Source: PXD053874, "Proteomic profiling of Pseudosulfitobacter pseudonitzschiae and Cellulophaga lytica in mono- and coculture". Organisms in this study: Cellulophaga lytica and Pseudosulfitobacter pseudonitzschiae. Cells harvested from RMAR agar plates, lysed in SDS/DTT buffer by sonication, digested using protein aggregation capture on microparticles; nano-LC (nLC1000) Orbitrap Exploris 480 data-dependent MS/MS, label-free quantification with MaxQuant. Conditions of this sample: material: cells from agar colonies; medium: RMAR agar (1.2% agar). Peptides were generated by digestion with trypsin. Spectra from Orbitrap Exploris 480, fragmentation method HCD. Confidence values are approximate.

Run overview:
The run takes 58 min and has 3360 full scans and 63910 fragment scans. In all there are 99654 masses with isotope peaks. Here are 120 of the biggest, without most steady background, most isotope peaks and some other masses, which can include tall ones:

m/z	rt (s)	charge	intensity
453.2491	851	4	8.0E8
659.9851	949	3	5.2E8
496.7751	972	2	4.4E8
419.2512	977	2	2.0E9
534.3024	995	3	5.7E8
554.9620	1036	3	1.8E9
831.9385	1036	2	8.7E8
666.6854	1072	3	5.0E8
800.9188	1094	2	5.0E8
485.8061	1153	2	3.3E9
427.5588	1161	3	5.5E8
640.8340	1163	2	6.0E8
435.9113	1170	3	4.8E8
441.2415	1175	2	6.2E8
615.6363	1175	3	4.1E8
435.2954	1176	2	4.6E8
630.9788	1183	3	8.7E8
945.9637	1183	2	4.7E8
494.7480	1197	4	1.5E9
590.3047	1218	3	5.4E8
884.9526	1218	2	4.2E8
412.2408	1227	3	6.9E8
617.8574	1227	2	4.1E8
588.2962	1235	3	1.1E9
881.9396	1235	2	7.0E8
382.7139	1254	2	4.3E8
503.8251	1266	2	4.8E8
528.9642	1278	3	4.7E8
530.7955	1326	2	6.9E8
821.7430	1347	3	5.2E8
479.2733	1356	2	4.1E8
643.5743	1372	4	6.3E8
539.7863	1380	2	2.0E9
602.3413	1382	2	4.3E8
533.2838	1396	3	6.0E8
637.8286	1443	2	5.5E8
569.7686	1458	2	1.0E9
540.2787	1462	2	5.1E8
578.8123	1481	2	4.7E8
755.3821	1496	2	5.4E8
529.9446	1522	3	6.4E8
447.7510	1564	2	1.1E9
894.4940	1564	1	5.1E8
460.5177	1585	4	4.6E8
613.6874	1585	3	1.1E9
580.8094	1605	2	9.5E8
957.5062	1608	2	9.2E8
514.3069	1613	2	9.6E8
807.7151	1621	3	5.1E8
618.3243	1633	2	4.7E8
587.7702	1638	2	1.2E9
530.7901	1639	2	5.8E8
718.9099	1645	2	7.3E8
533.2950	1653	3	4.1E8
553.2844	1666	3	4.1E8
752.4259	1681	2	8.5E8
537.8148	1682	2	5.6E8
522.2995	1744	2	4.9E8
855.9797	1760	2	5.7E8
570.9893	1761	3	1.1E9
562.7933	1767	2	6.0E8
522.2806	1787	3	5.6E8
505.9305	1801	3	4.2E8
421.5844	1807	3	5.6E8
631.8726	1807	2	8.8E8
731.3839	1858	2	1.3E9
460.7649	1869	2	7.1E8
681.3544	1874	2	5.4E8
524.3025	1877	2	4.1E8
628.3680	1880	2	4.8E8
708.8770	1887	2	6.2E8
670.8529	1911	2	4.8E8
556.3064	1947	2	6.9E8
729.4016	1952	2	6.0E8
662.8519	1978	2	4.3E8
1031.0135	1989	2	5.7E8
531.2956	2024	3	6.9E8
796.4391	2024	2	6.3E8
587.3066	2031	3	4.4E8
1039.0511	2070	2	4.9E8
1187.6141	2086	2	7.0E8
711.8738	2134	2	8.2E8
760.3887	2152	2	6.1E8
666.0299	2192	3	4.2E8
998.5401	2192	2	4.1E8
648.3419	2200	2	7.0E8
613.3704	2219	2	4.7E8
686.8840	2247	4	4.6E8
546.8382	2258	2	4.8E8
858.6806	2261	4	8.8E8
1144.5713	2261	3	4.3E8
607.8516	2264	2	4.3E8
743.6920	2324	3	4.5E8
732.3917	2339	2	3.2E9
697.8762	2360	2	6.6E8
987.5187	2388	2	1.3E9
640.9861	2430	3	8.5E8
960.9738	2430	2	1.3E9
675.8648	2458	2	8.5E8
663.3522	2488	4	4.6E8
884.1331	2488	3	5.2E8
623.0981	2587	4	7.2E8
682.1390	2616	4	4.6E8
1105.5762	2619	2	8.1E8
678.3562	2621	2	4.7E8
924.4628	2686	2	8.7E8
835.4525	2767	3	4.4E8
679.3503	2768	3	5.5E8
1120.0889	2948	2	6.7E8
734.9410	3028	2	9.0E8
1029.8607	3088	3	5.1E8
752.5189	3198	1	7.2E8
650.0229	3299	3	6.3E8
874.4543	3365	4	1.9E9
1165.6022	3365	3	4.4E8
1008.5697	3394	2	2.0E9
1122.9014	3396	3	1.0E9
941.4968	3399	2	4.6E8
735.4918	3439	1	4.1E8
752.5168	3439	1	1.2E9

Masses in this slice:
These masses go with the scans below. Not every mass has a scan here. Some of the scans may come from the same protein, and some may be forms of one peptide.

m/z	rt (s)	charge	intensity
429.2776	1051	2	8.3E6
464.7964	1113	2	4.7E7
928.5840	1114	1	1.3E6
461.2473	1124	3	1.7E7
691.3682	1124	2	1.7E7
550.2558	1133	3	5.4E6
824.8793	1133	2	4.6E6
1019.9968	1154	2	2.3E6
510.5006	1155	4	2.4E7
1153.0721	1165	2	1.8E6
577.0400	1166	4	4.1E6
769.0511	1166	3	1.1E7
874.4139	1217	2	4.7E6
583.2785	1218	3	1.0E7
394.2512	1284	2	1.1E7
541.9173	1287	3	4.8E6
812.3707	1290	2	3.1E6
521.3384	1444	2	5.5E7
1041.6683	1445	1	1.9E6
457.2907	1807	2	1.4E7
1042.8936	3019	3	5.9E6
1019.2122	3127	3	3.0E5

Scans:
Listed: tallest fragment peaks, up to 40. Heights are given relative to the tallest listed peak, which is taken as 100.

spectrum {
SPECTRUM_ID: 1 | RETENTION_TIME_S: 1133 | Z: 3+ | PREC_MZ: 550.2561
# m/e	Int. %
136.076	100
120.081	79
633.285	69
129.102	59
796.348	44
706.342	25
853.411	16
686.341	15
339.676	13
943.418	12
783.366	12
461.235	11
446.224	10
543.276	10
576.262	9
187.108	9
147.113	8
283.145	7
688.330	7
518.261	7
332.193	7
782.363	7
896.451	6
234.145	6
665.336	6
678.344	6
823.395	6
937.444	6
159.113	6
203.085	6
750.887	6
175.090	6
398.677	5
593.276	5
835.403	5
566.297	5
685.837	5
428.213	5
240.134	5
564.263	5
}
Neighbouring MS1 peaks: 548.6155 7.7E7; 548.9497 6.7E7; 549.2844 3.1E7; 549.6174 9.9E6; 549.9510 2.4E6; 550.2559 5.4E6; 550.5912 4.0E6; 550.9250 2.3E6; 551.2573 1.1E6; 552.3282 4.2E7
Plausible peptides:
1. STKEPYFYGDENAK	very high
Fragment assignments: 120.081 is immonium F | 129.102 is y(1)-H2O | 136.076 is immonium Y | 147.113 is y(1) | 332.193 is y(3) | 398.677 is y(7)++ | 428.213 is b(4)-H2O | 446.224 is b(4) | 461.235 is y(4) | 518.261 is int. KEPY | 543.276 is b(5) | 576.262 is y(5) | 633.285 is y(6) | 678.344 is a(6) | 688.330 is b(6)-H2O | 706.342 is b(6) | 796.348 is y(7) | 835.403 is b(7)-H2O | 853.411 is b(7) | 943.418 is y(8)

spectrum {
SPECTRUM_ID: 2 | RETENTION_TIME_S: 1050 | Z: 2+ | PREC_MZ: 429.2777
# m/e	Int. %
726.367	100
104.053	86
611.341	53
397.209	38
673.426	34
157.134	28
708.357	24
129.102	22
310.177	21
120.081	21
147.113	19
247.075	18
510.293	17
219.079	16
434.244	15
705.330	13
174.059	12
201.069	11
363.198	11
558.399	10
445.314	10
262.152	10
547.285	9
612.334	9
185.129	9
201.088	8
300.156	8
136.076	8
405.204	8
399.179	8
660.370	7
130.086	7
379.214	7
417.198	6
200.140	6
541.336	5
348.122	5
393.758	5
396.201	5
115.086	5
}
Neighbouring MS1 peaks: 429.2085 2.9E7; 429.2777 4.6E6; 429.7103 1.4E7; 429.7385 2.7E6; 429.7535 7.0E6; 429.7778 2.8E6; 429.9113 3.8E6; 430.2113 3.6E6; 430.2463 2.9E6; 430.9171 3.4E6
Plausible peptides:
1. ALDIGIKK	very high
Fragment assignments: 129.102 is y(1)-H2O | 130.086 is y(1)-NH3 | 147.113 is y(1) | 157.134 is a(2) | 185.129 is b(2) | 300.156 is b(3) | 393.758 is y(7)++ | 445.314 is y(4) | 558.399 is y(5) | 673.426 is y(6)

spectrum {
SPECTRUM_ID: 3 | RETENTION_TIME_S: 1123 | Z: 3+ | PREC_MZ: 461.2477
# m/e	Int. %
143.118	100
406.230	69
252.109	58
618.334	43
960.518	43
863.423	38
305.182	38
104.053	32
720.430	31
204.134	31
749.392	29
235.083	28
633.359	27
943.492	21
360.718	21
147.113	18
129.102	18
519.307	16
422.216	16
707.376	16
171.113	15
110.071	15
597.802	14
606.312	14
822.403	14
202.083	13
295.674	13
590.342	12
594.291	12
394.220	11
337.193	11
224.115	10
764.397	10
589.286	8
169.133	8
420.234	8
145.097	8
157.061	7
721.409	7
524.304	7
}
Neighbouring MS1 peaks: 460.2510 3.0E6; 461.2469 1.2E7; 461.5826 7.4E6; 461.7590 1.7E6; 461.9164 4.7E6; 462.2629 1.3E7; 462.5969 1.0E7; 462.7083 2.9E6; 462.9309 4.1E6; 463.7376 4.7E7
Plausible peptides:
1. GINHPVMNITTGK	very high
Fragment assignments: 104.053 is immonium M | 110.071 is immonium H | 129.102 is y(1)-H2O | 143.118 is a(2) | 147.113 is y(1) | 171.113 is b(2) | 204.134 is y(2) | 224.115 is int. NH-CO | 252.109 is int. NH | 305.182 is y(3) | 394.220 is a(4) | 406.230 is y(4) | 422.216 is b(4) | 590.342 is a(6) | 597.802 is y(11)-NH3++ | 606.312 is y(11)++ | 618.334 is b(6) | 633.359 is y(6) | 764.397 is y(7) | 863.423 is b(8) | 943.492 is y(9)-NH3 | 960.518 is y(9)

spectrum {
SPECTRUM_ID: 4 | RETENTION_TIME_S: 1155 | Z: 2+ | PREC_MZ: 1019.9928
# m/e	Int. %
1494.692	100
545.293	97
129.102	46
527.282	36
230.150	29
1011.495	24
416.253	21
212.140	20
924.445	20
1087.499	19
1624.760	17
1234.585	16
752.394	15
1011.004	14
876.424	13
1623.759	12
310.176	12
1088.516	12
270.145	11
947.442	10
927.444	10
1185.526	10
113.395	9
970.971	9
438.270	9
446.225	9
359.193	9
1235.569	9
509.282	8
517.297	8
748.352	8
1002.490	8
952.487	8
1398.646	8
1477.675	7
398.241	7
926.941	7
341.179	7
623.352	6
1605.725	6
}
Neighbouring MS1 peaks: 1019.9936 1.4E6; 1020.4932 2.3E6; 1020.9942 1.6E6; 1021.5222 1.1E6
Plausible peptides:
1. VSTKEPYFYGDENAKYK	very high
Fragment assignments: 129.102 is y(1)-H2O | 212.140 is int. TK-H2O | 230.150 is int. TK | 270.145 is b(3)-H2O | 310.176 is y(2) | 359.193 is int. TKE | 398.241 is b(4)-H2O | 416.253 is b(4) | 438.270 is y(3) | 446.225 is int. STKE | 517.297 is a(5) | 527.282 is b(5)-H2O | 545.293 is b(5) | 623.352 is y(5) | 752.394 is y(6) | 876.424 is y(14)++ | 924.445 is y(8) | 926.941 is y(15)++ | 927.444 is y(15)++ 13C | 952.487 is b(8) | 1011.004 is p-H2O++ | 1011.495 is p-NH3++ | 1087.499 is y(9) | 1234.585 is y(10) | 1477.675 is y(12)-NH3 | 1494.692 is y(12) | 1605.725 is y(13)-H2O | 1623.759 is y(13) | 1624.760 is y(13) 13C

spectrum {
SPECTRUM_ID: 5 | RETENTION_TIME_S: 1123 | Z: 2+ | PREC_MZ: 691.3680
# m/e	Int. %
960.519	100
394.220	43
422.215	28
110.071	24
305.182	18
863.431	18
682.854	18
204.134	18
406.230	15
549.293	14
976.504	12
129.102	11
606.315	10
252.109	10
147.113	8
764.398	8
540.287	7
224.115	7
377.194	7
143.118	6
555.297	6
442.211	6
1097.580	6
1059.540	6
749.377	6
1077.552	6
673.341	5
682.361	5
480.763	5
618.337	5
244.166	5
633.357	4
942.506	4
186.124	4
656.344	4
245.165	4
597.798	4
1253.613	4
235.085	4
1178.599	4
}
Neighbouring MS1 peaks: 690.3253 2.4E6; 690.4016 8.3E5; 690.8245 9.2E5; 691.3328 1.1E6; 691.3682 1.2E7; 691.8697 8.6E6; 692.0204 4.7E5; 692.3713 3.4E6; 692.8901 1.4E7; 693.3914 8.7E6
Same neutral mass as scan 3, at another charge and at about the same time. Recurring here: that scan's y(1), y(2), y(3), y(4), y(6), y(7), y(9) and y(11)++.
Plausible peptides:
1. GINHPVMNITTGK	very high
Fragment assignments: 110.071 is immonium H | 129.102 is y(1)-H2O | 143.118 is a(2) | 147.113 is y(1) | 186.124 is y(2)-H2O | 204.134 is y(2) | 224.115 is int. NH-CO | 252.109 is int. NH | 305.182 is y(3) | 394.220 is a(4) | 406.230 is y(4) | 422.215 is b(4) | 442.211 is int. PVMN | 480.763 is y(9)++ | 540.287 is y(10)-H2O++ | 549.293 is y(10)++ | 555.297 is int. PVMNI | 597.798 is y(11)-NH3++ | 606.315 is y(11)++ | 618.337 is b(6) | 633.357 is y(6) | 656.344 is int. PVMNIT | 682.361 is p-H2O++ | 682.854 is p-NH3++ | 749.377 is b(7) | 764.398 is y(7) | 942.506 is y(9)-H2O | 960.519 is y(9) | 976.504 is b(9) | 1059.540 is b(10)-H2O | 1077.552 is b(10) | 1097.580 is y(10) | 1178.599 is b(11)

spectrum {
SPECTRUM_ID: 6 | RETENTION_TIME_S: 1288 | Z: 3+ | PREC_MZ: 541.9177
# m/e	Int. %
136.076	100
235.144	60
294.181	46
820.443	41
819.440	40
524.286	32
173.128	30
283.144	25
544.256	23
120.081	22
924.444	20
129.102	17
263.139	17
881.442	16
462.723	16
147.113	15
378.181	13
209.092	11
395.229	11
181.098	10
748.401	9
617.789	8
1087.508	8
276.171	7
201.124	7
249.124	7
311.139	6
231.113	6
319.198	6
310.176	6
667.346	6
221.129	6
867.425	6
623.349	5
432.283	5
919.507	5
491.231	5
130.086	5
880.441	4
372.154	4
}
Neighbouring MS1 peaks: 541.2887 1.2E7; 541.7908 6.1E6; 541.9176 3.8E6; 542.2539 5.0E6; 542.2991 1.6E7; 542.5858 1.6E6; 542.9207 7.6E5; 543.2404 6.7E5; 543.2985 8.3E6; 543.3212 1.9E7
Against scan 4, the neutral mass is about 415.24 Da lighter. Shared peaks include scan 4's y(2), y(5), y(8) and y(9).
Plausible peptides:
1. EPYFYGDENAKYK	very high
Fragment assignments: 120.081 is immonium F | 129.102 is y(1)-H2O | 130.086 is y(1)-NH3 | 136.076 is immonium Y | 147.113 is y(1) | 209.092 is b(2)-H2O | 310.176 is y(2) | 372.154 is b(3)-H2O | 462.723 is y(8)++ | 544.256 is y(9)++ | 617.789 is y(10)++ | 623.349 is y(5) | 867.425 is y(7) | 924.444 is y(8) | 1087.508 is y(9)

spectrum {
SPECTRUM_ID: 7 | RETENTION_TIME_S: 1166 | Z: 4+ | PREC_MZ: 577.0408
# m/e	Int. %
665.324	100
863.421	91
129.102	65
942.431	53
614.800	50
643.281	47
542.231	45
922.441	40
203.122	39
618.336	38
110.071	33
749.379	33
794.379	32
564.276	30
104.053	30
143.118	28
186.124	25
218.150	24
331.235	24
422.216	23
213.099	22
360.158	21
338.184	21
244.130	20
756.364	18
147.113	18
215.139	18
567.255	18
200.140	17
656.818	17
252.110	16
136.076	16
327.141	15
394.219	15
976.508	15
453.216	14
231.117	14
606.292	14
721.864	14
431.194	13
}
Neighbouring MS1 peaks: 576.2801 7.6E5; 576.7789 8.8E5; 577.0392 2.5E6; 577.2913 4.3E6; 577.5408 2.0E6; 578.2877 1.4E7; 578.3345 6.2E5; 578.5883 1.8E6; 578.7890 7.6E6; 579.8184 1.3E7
Relative to scan 5, the neutral mass is about 923.41 Da heavier. The peaks in common include that scan's b(4), b(6), b(7) and b(9).
Plausible peptides:
1. GINHPVMNITTGKGEITSQNHG	very high
Fragment assignments: 104.053 is immonium M | 110.071 is immonium H | 143.118 is a(2) | 186.124 is int. GK | 203.122 is int. VM-CO | 213.099 is y(2) | 215.139 is int. IT | 231.117 is int. VM | 252.110 is int. NH | 327.141 is y(3) | 394.219 is a(4) | 422.216 is b(4) | 542.231 is y(5) | 564.276 is y(11)++ | 606.292 is y(12)-NH3++ | 614.800 is y(12)++ | 618.336 is b(6) | 643.281 is y(6) | 656.818 is y(13)-NH3++ | 665.324 is y(13)++ | 721.864 is y(14)++ | 749.379 is b(7) | 756.364 is y(7) | 863.421 is b(8) | 942.431 is y(9) | 976.508 is b(9)

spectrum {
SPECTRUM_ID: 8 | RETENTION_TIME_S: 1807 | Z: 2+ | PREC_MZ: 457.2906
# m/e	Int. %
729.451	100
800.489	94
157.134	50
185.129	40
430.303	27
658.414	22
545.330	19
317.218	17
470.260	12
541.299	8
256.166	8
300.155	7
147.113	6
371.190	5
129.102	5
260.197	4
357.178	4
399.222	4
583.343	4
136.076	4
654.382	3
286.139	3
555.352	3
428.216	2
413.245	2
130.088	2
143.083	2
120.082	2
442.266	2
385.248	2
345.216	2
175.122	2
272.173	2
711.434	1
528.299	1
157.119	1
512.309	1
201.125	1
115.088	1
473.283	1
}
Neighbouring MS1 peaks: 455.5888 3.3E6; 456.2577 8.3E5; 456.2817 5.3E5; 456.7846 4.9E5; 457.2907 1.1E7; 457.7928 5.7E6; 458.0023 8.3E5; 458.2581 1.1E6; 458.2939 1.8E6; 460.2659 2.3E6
Plausible peptides:
1. IAALDIGIK	very high
Fragment assignments: 115.088 is int. AA-CO | 129.102 is y(1)-H2O | 130.088 is y(1)-NH3 | 143.083 is int. AA | 147.113 is y(1) | 157.134 is a(2) | 185.129 is b(2) | 256.166 is b(3) | 260.197 is y(2) | 286.139 is int. DIG | 300.155 is int. ALD | 317.218 is y(3) | 371.190 is int. AALD | 399.222 is int. LDIG | 430.303 is y(4) | 528.299 is y(5)-NH3 | 545.330 is y(5) | 654.382 is b(7) | 658.414 is y(6) | 711.434 is y(7)-H2O | 729.451 is y(7) | 800.489 is y(8)

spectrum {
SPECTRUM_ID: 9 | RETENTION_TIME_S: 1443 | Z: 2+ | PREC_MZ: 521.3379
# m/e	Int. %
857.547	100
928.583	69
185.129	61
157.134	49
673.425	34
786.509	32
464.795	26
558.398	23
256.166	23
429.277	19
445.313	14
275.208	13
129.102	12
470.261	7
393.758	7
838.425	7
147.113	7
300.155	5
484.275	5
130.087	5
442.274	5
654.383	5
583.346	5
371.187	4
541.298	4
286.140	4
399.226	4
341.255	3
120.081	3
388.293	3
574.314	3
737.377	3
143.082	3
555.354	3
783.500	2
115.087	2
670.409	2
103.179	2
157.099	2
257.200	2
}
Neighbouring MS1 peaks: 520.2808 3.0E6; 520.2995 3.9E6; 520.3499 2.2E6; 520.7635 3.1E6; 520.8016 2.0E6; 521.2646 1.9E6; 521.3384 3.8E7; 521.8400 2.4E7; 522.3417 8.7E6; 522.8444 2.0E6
Compared with scan 8, this peptide measures about 128.09 Da heavier. The peaks in common include scan 8's b(2), b(3), b(7) and y(1). Moved by the same mass: scan 8's y(2) to 388.293 (y(3) here), y(3) to 445.313 (y(4) here), y(4) to 558.398 (y(5) here), y(5) to 673.425 (y(6) here), y(6) to 786.509 (y(7) here).
Plausible peptides:
1. IAALDIGIKK	very high
Fragment assignments: 115.087 is int. AA-CO | 129.102 is y(1)-H2O | 130.087 is y(1)-NH3 | 143.082 is int. AA | 147.113 is y(1) | 157.134 is a(2) | 185.129 is b(2) | 256.166 is b(3) | 257.200 is y(2)-H2O | 275.208 is y(2) | 286.140 is int. DIG | 300.155 is int. ALD | 388.293 is y(3) | 393.758 is y(7)++ | 399.226 is int. LDIG | 429.277 is y(8)++ | 445.313 is y(4) | 464.795 is y(9)++ | 484.275 is b(5) | 558.398 is y(5) | 654.383 is b(7) | 673.425 is y(6) | 786.509 is y(7) | 857.547 is y(8) | 928.583 is y(9)

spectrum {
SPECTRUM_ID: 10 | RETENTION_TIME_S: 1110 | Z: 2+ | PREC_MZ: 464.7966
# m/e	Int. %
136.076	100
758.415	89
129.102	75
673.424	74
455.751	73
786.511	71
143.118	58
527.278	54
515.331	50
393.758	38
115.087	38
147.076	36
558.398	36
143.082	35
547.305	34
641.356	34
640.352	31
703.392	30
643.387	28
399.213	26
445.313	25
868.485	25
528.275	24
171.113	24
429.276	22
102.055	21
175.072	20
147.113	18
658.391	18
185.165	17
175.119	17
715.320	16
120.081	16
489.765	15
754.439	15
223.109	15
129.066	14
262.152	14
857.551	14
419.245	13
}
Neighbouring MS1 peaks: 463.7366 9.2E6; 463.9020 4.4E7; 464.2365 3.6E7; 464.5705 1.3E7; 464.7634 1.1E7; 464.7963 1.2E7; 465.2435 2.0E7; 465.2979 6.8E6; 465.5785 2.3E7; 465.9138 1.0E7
Against scan 2, this peptide measures about 71.04 Da heavier. Shared peaks include scan 2's y(1), y(4), y(5), y(6) and y(7)++.
Plausible peptides:
1. AALDIGIKK	very high
Fragment assignments: 115.087 is a(2) | 129.102 is y(1)-H2O | 143.082 is b(2) | 147.113 is y(1) | 393.758 is y(7)++ | 429.276 is y(8)++ | 445.313 is y(4) | 558.398 is y(5) | 673.424 is y(6) | 786.511 is y(7) | 857.551 is y(8)

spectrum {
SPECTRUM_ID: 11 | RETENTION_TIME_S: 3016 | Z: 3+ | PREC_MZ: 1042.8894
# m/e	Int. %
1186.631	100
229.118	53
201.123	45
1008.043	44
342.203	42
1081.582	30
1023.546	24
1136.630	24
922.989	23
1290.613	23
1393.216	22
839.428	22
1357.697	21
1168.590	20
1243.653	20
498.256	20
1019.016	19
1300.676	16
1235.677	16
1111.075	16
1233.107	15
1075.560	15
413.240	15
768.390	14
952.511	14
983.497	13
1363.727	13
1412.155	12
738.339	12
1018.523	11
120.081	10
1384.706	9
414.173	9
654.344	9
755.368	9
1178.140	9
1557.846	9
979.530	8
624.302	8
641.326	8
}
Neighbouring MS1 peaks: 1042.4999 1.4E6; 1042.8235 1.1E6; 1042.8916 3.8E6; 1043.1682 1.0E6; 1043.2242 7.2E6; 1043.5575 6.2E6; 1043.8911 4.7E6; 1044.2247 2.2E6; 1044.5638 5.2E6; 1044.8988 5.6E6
Plausible peptides:
1. DIIANNNPLFGIC[+71.0371]LGHQVIALANGVSTYK	high
Fragment assignments: 120.081 is immonium F | 201.123 is a(2) | 229.118 is b(2) | 342.203 is b(3) | 413.240 is b(4) | 414.173 is int. ANNN | 498.256 is y(4) | 624.302 is b(6)-NH3 | 641.326 is b(6) | 654.344 is y(6) | 738.339 is b(7)-NH3 | 755.368 is b(7) | 768.390 is y(7) | 839.428 is y(8) | 922.989 is y(17)++ | 952.511 is y(9) | 979.530 is y(18)++ | 1008.043 is y(19)++ | 1023.546 is y(10) | 1081.582 is y(20)++ | 1136.630 is y(11) | 1178.140 is y(22)-NH3++ | 1300.676 is y(24)++ | 1357.697 is y(25)++ | 1384.706 is y(26)-NH3++ | 1393.216 is y(26)++ | 1557.846 is y(15)

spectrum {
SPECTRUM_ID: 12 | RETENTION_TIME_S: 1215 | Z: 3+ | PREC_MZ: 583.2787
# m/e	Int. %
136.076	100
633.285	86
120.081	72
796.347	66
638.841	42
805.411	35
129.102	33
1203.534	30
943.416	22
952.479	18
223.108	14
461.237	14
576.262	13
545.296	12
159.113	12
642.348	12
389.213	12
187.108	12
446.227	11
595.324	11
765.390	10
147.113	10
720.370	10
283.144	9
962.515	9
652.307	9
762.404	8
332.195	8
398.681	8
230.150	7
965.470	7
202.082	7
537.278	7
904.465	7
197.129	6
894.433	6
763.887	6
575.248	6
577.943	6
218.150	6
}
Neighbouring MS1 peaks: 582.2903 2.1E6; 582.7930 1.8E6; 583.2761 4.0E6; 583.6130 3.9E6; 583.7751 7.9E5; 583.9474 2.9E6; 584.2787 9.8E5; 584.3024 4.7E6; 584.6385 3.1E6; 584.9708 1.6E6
Relative to scan 1, the neutral mass is about 99.07 Da heavier. Recurring here: that scan's y(1), y(3), y(4), y(5), y(6), y(7), y(7)++ and y(8). Shifted by that mass: that scan's b(4) to 545.296 (b(5) here), b(5) to 642.348 (b(6) here), b(6) to 805.411 (b(7) here), b(7) to 952.479 (b(8) here).
Plausible peptides:
1. VSTKEPYFYGDENAK	very high
Fragment assignments: 120.081 is immonium F | 129.102 is y(1)-H2O | 136.076 is immonium Y | 147.113 is y(1) | 159.113 is a(2) | 187.108 is b(2) | 218.150 is y(2) | 230.150 is int. TK | 332.195 is y(3) | 398.681 is y(7)++ | 446.227 is int. STKE | 461.237 is y(4) | 545.296 is b(5) | 576.262 is y(5) | 633.285 is y(6) | 642.348 is b(6) | 796.347 is y(7) | 805.411 is b(7) | 943.416 is y(8) | 952.479 is b(8) | 1203.534 is y(10)

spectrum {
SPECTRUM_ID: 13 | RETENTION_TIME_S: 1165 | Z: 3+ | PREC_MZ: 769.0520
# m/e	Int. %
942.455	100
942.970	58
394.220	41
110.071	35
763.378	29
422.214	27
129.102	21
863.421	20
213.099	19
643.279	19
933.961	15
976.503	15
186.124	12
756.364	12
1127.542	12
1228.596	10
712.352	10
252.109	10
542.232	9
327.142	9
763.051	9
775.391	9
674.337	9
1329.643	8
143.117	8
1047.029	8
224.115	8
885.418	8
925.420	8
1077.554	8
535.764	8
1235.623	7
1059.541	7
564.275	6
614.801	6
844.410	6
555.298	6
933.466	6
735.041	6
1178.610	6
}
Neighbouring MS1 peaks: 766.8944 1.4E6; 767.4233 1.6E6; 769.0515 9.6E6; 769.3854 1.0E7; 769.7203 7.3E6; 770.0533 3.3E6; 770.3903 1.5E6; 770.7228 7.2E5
The same neutral mass as scan 7, in a different charge state and at about the same time. Recurring here: scan 7's b(9), y(2), y(3), y(5), y(6), y(7), y(11)++ and y(12)++.
Plausible peptides:
1. GINHPVMNITTGKGEITSQNHG	very high
Fragment assignments: 110.071 is immonium H | 143.117 is a(2) | 186.124 is int. GK | 213.099 is y(2) | 224.115 is int. NH-CO | 252.109 is int. NH | 327.142 is y(3) | 394.220 is a(4) | 422.214 is b(4) | 535.764 is y(10)++ | 542.232 is y(5) | 555.298 is int. PVMNI | 564.275 is y(11)++ | 614.801 is y(12)++ | 643.279 is y(6) | 674.337 is y(19)+++ | 712.352 is y(20)+++ | 756.364 is y(7) | 763.051 is p-H2O+++ | 763.378 is p-NH3+++ | 775.391 is b(15)++ | 844.410 is y(16)++ | 863.421 is b(8) | 933.466 is y(18)-H2O++ | 933.961 is y(18)-NH3++ | 976.503 is b(9) | 1047.029 is b(20)++ | 1059.541 is b(10)-H2O | 1077.554 is b(10) | 1127.542 is y(11) | 1178.610 is b(11) | 1228.596 is y(12) | 1235.623 is b(12) | 1329.643 is y(13)

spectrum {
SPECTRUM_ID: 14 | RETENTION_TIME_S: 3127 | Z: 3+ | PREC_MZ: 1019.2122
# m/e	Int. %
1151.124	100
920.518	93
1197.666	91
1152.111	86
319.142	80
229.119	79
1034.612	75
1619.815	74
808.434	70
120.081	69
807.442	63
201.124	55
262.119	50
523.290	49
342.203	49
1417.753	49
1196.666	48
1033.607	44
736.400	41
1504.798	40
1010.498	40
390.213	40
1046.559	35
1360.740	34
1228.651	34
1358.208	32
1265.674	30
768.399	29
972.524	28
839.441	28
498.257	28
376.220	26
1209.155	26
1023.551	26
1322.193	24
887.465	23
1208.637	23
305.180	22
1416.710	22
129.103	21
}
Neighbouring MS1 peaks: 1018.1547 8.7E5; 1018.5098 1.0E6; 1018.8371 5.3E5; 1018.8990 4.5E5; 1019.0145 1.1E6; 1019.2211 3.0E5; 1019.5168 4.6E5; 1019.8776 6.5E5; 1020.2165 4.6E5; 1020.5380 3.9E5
Against scan 11, this peptide measures about 71.03 Da lighter. The peaks in common include scan 11's b(2), b(3), y(4) and y(10). Moved by the same mass, divided by the ion's charge: scan 11's y(17)++ to 887.465, y(19)++ to 972.524, y(25)++ to 1322.193.
Plausible peptides:
1. DIIANNNPLFGICLGHQVIALANGVSTYK	high
Fragment assignments: 120.081 is immonium F | 129.103 is y(1)-H2O | 201.124 is a(2) | 229.119 is b(2) | 342.203 is b(3) | 498.257 is y(4) | 887.465 is y(17)++ | 972.524 is y(19)++ | 1023.551 is y(10) | 1151.124 is y(22)++ | 1322.193 is y(25)++

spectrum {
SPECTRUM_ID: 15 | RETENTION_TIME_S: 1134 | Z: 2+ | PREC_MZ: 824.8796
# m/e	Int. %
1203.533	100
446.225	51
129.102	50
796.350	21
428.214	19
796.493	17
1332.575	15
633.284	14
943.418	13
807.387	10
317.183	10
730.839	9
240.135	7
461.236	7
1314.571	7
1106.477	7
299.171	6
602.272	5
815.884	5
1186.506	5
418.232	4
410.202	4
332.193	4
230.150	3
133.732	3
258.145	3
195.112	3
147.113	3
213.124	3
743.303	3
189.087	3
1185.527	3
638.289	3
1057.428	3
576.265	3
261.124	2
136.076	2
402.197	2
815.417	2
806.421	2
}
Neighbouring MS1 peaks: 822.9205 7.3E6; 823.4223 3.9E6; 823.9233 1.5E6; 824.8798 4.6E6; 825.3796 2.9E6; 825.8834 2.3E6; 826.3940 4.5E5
Same neutral mass as scan 1, in a different charge state and at about the same time. Shared peaks include scan 1's b(4), y(1), y(3), y(4), y(5), y(6), y(7) and y(8).
Plausible peptides:
1. STKEPYFYGDENAK	very high
Fragment assignments: 129.102 is y(1)-H2O | 136.076 is immonium Y | 147.113 is y(1) | 189.087 is b(2) | 230.150 is int. TK | 240.135 is int. KE-H2O | 258.145 is int. KE | 261.124 is int. PY | 299.171 is b(3)-H2O | 317.183 is b(3) | 332.193 is y(3) | 418.232 is a(4) | 428.214 is b(4)-H2O | 446.225 is b(4) | 461.236 is y(4) | 576.265 is y(5) | 602.272 is y(10)++ | 633.284 is y(6) | 730.839 is y(12)++ | 743.303 is int. PYFYGD | 796.350 is y(7) | 943.418 is y(8) | 1106.477 is y(9) | 1185.527 is y(10)-H2O | 1186.506 is y(10)-NH3 | 1203.533 is y(10) | 1314.571 is y(11)-H2O | 1332.575 is y(11)

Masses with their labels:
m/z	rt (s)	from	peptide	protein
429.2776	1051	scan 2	ALDIGIKK	carA
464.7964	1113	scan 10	AALDIGIKK	carA
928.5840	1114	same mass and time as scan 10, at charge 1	AALDIGIKK	carA
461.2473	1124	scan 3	GINHPVMNITTGK	carA
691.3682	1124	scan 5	GINHPVMNITTGK	carA
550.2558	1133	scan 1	STKEPYFYGDENAK	carA
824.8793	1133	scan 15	STKEPYFYGDENAK	carA
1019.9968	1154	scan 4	VSTKEPYFYGDENAKYK	carA
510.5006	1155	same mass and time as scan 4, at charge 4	VSTKEPYFYGDENAKYK	carA
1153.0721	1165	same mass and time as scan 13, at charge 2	GINHPVMNITTGKGEITSQNHG	carA
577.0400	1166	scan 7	GINHPVMNITTGKGEITSQNHG	carA
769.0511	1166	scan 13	GINHPVMNITTGKGEITSQNHG	carA
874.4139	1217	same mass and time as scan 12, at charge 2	VSTKEPYFYGDENAK	carA
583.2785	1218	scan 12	VSTKEPYFYGDENAK	carA
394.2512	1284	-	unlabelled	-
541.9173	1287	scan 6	EPYFYGDENAKYK	carA
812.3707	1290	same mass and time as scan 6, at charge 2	EPYFYGDENAKYK	carA
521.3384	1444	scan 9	IAALDIGIKK	carA
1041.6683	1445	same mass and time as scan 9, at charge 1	IAALDIGIKK	carA
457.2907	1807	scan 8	IAALDIGIK	carA
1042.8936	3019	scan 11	DIIANNNPLFGIC[+71.0371]LGHQVIALANGVSTYK	carA
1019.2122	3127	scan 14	DIIANNNPLFGICLGHQVIALANGVSTYK	carA

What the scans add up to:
- Scans 1, 2, 3, 4, 5, 6, 7, 8, 9, 10, 11, 12, 13, 14 and 15: 11 peptides of Carbamoyl phosphate synthase small chain (carA, F0RF20). These scans cover residues 166-192, 246-274 and 281-302 of its 370 residues.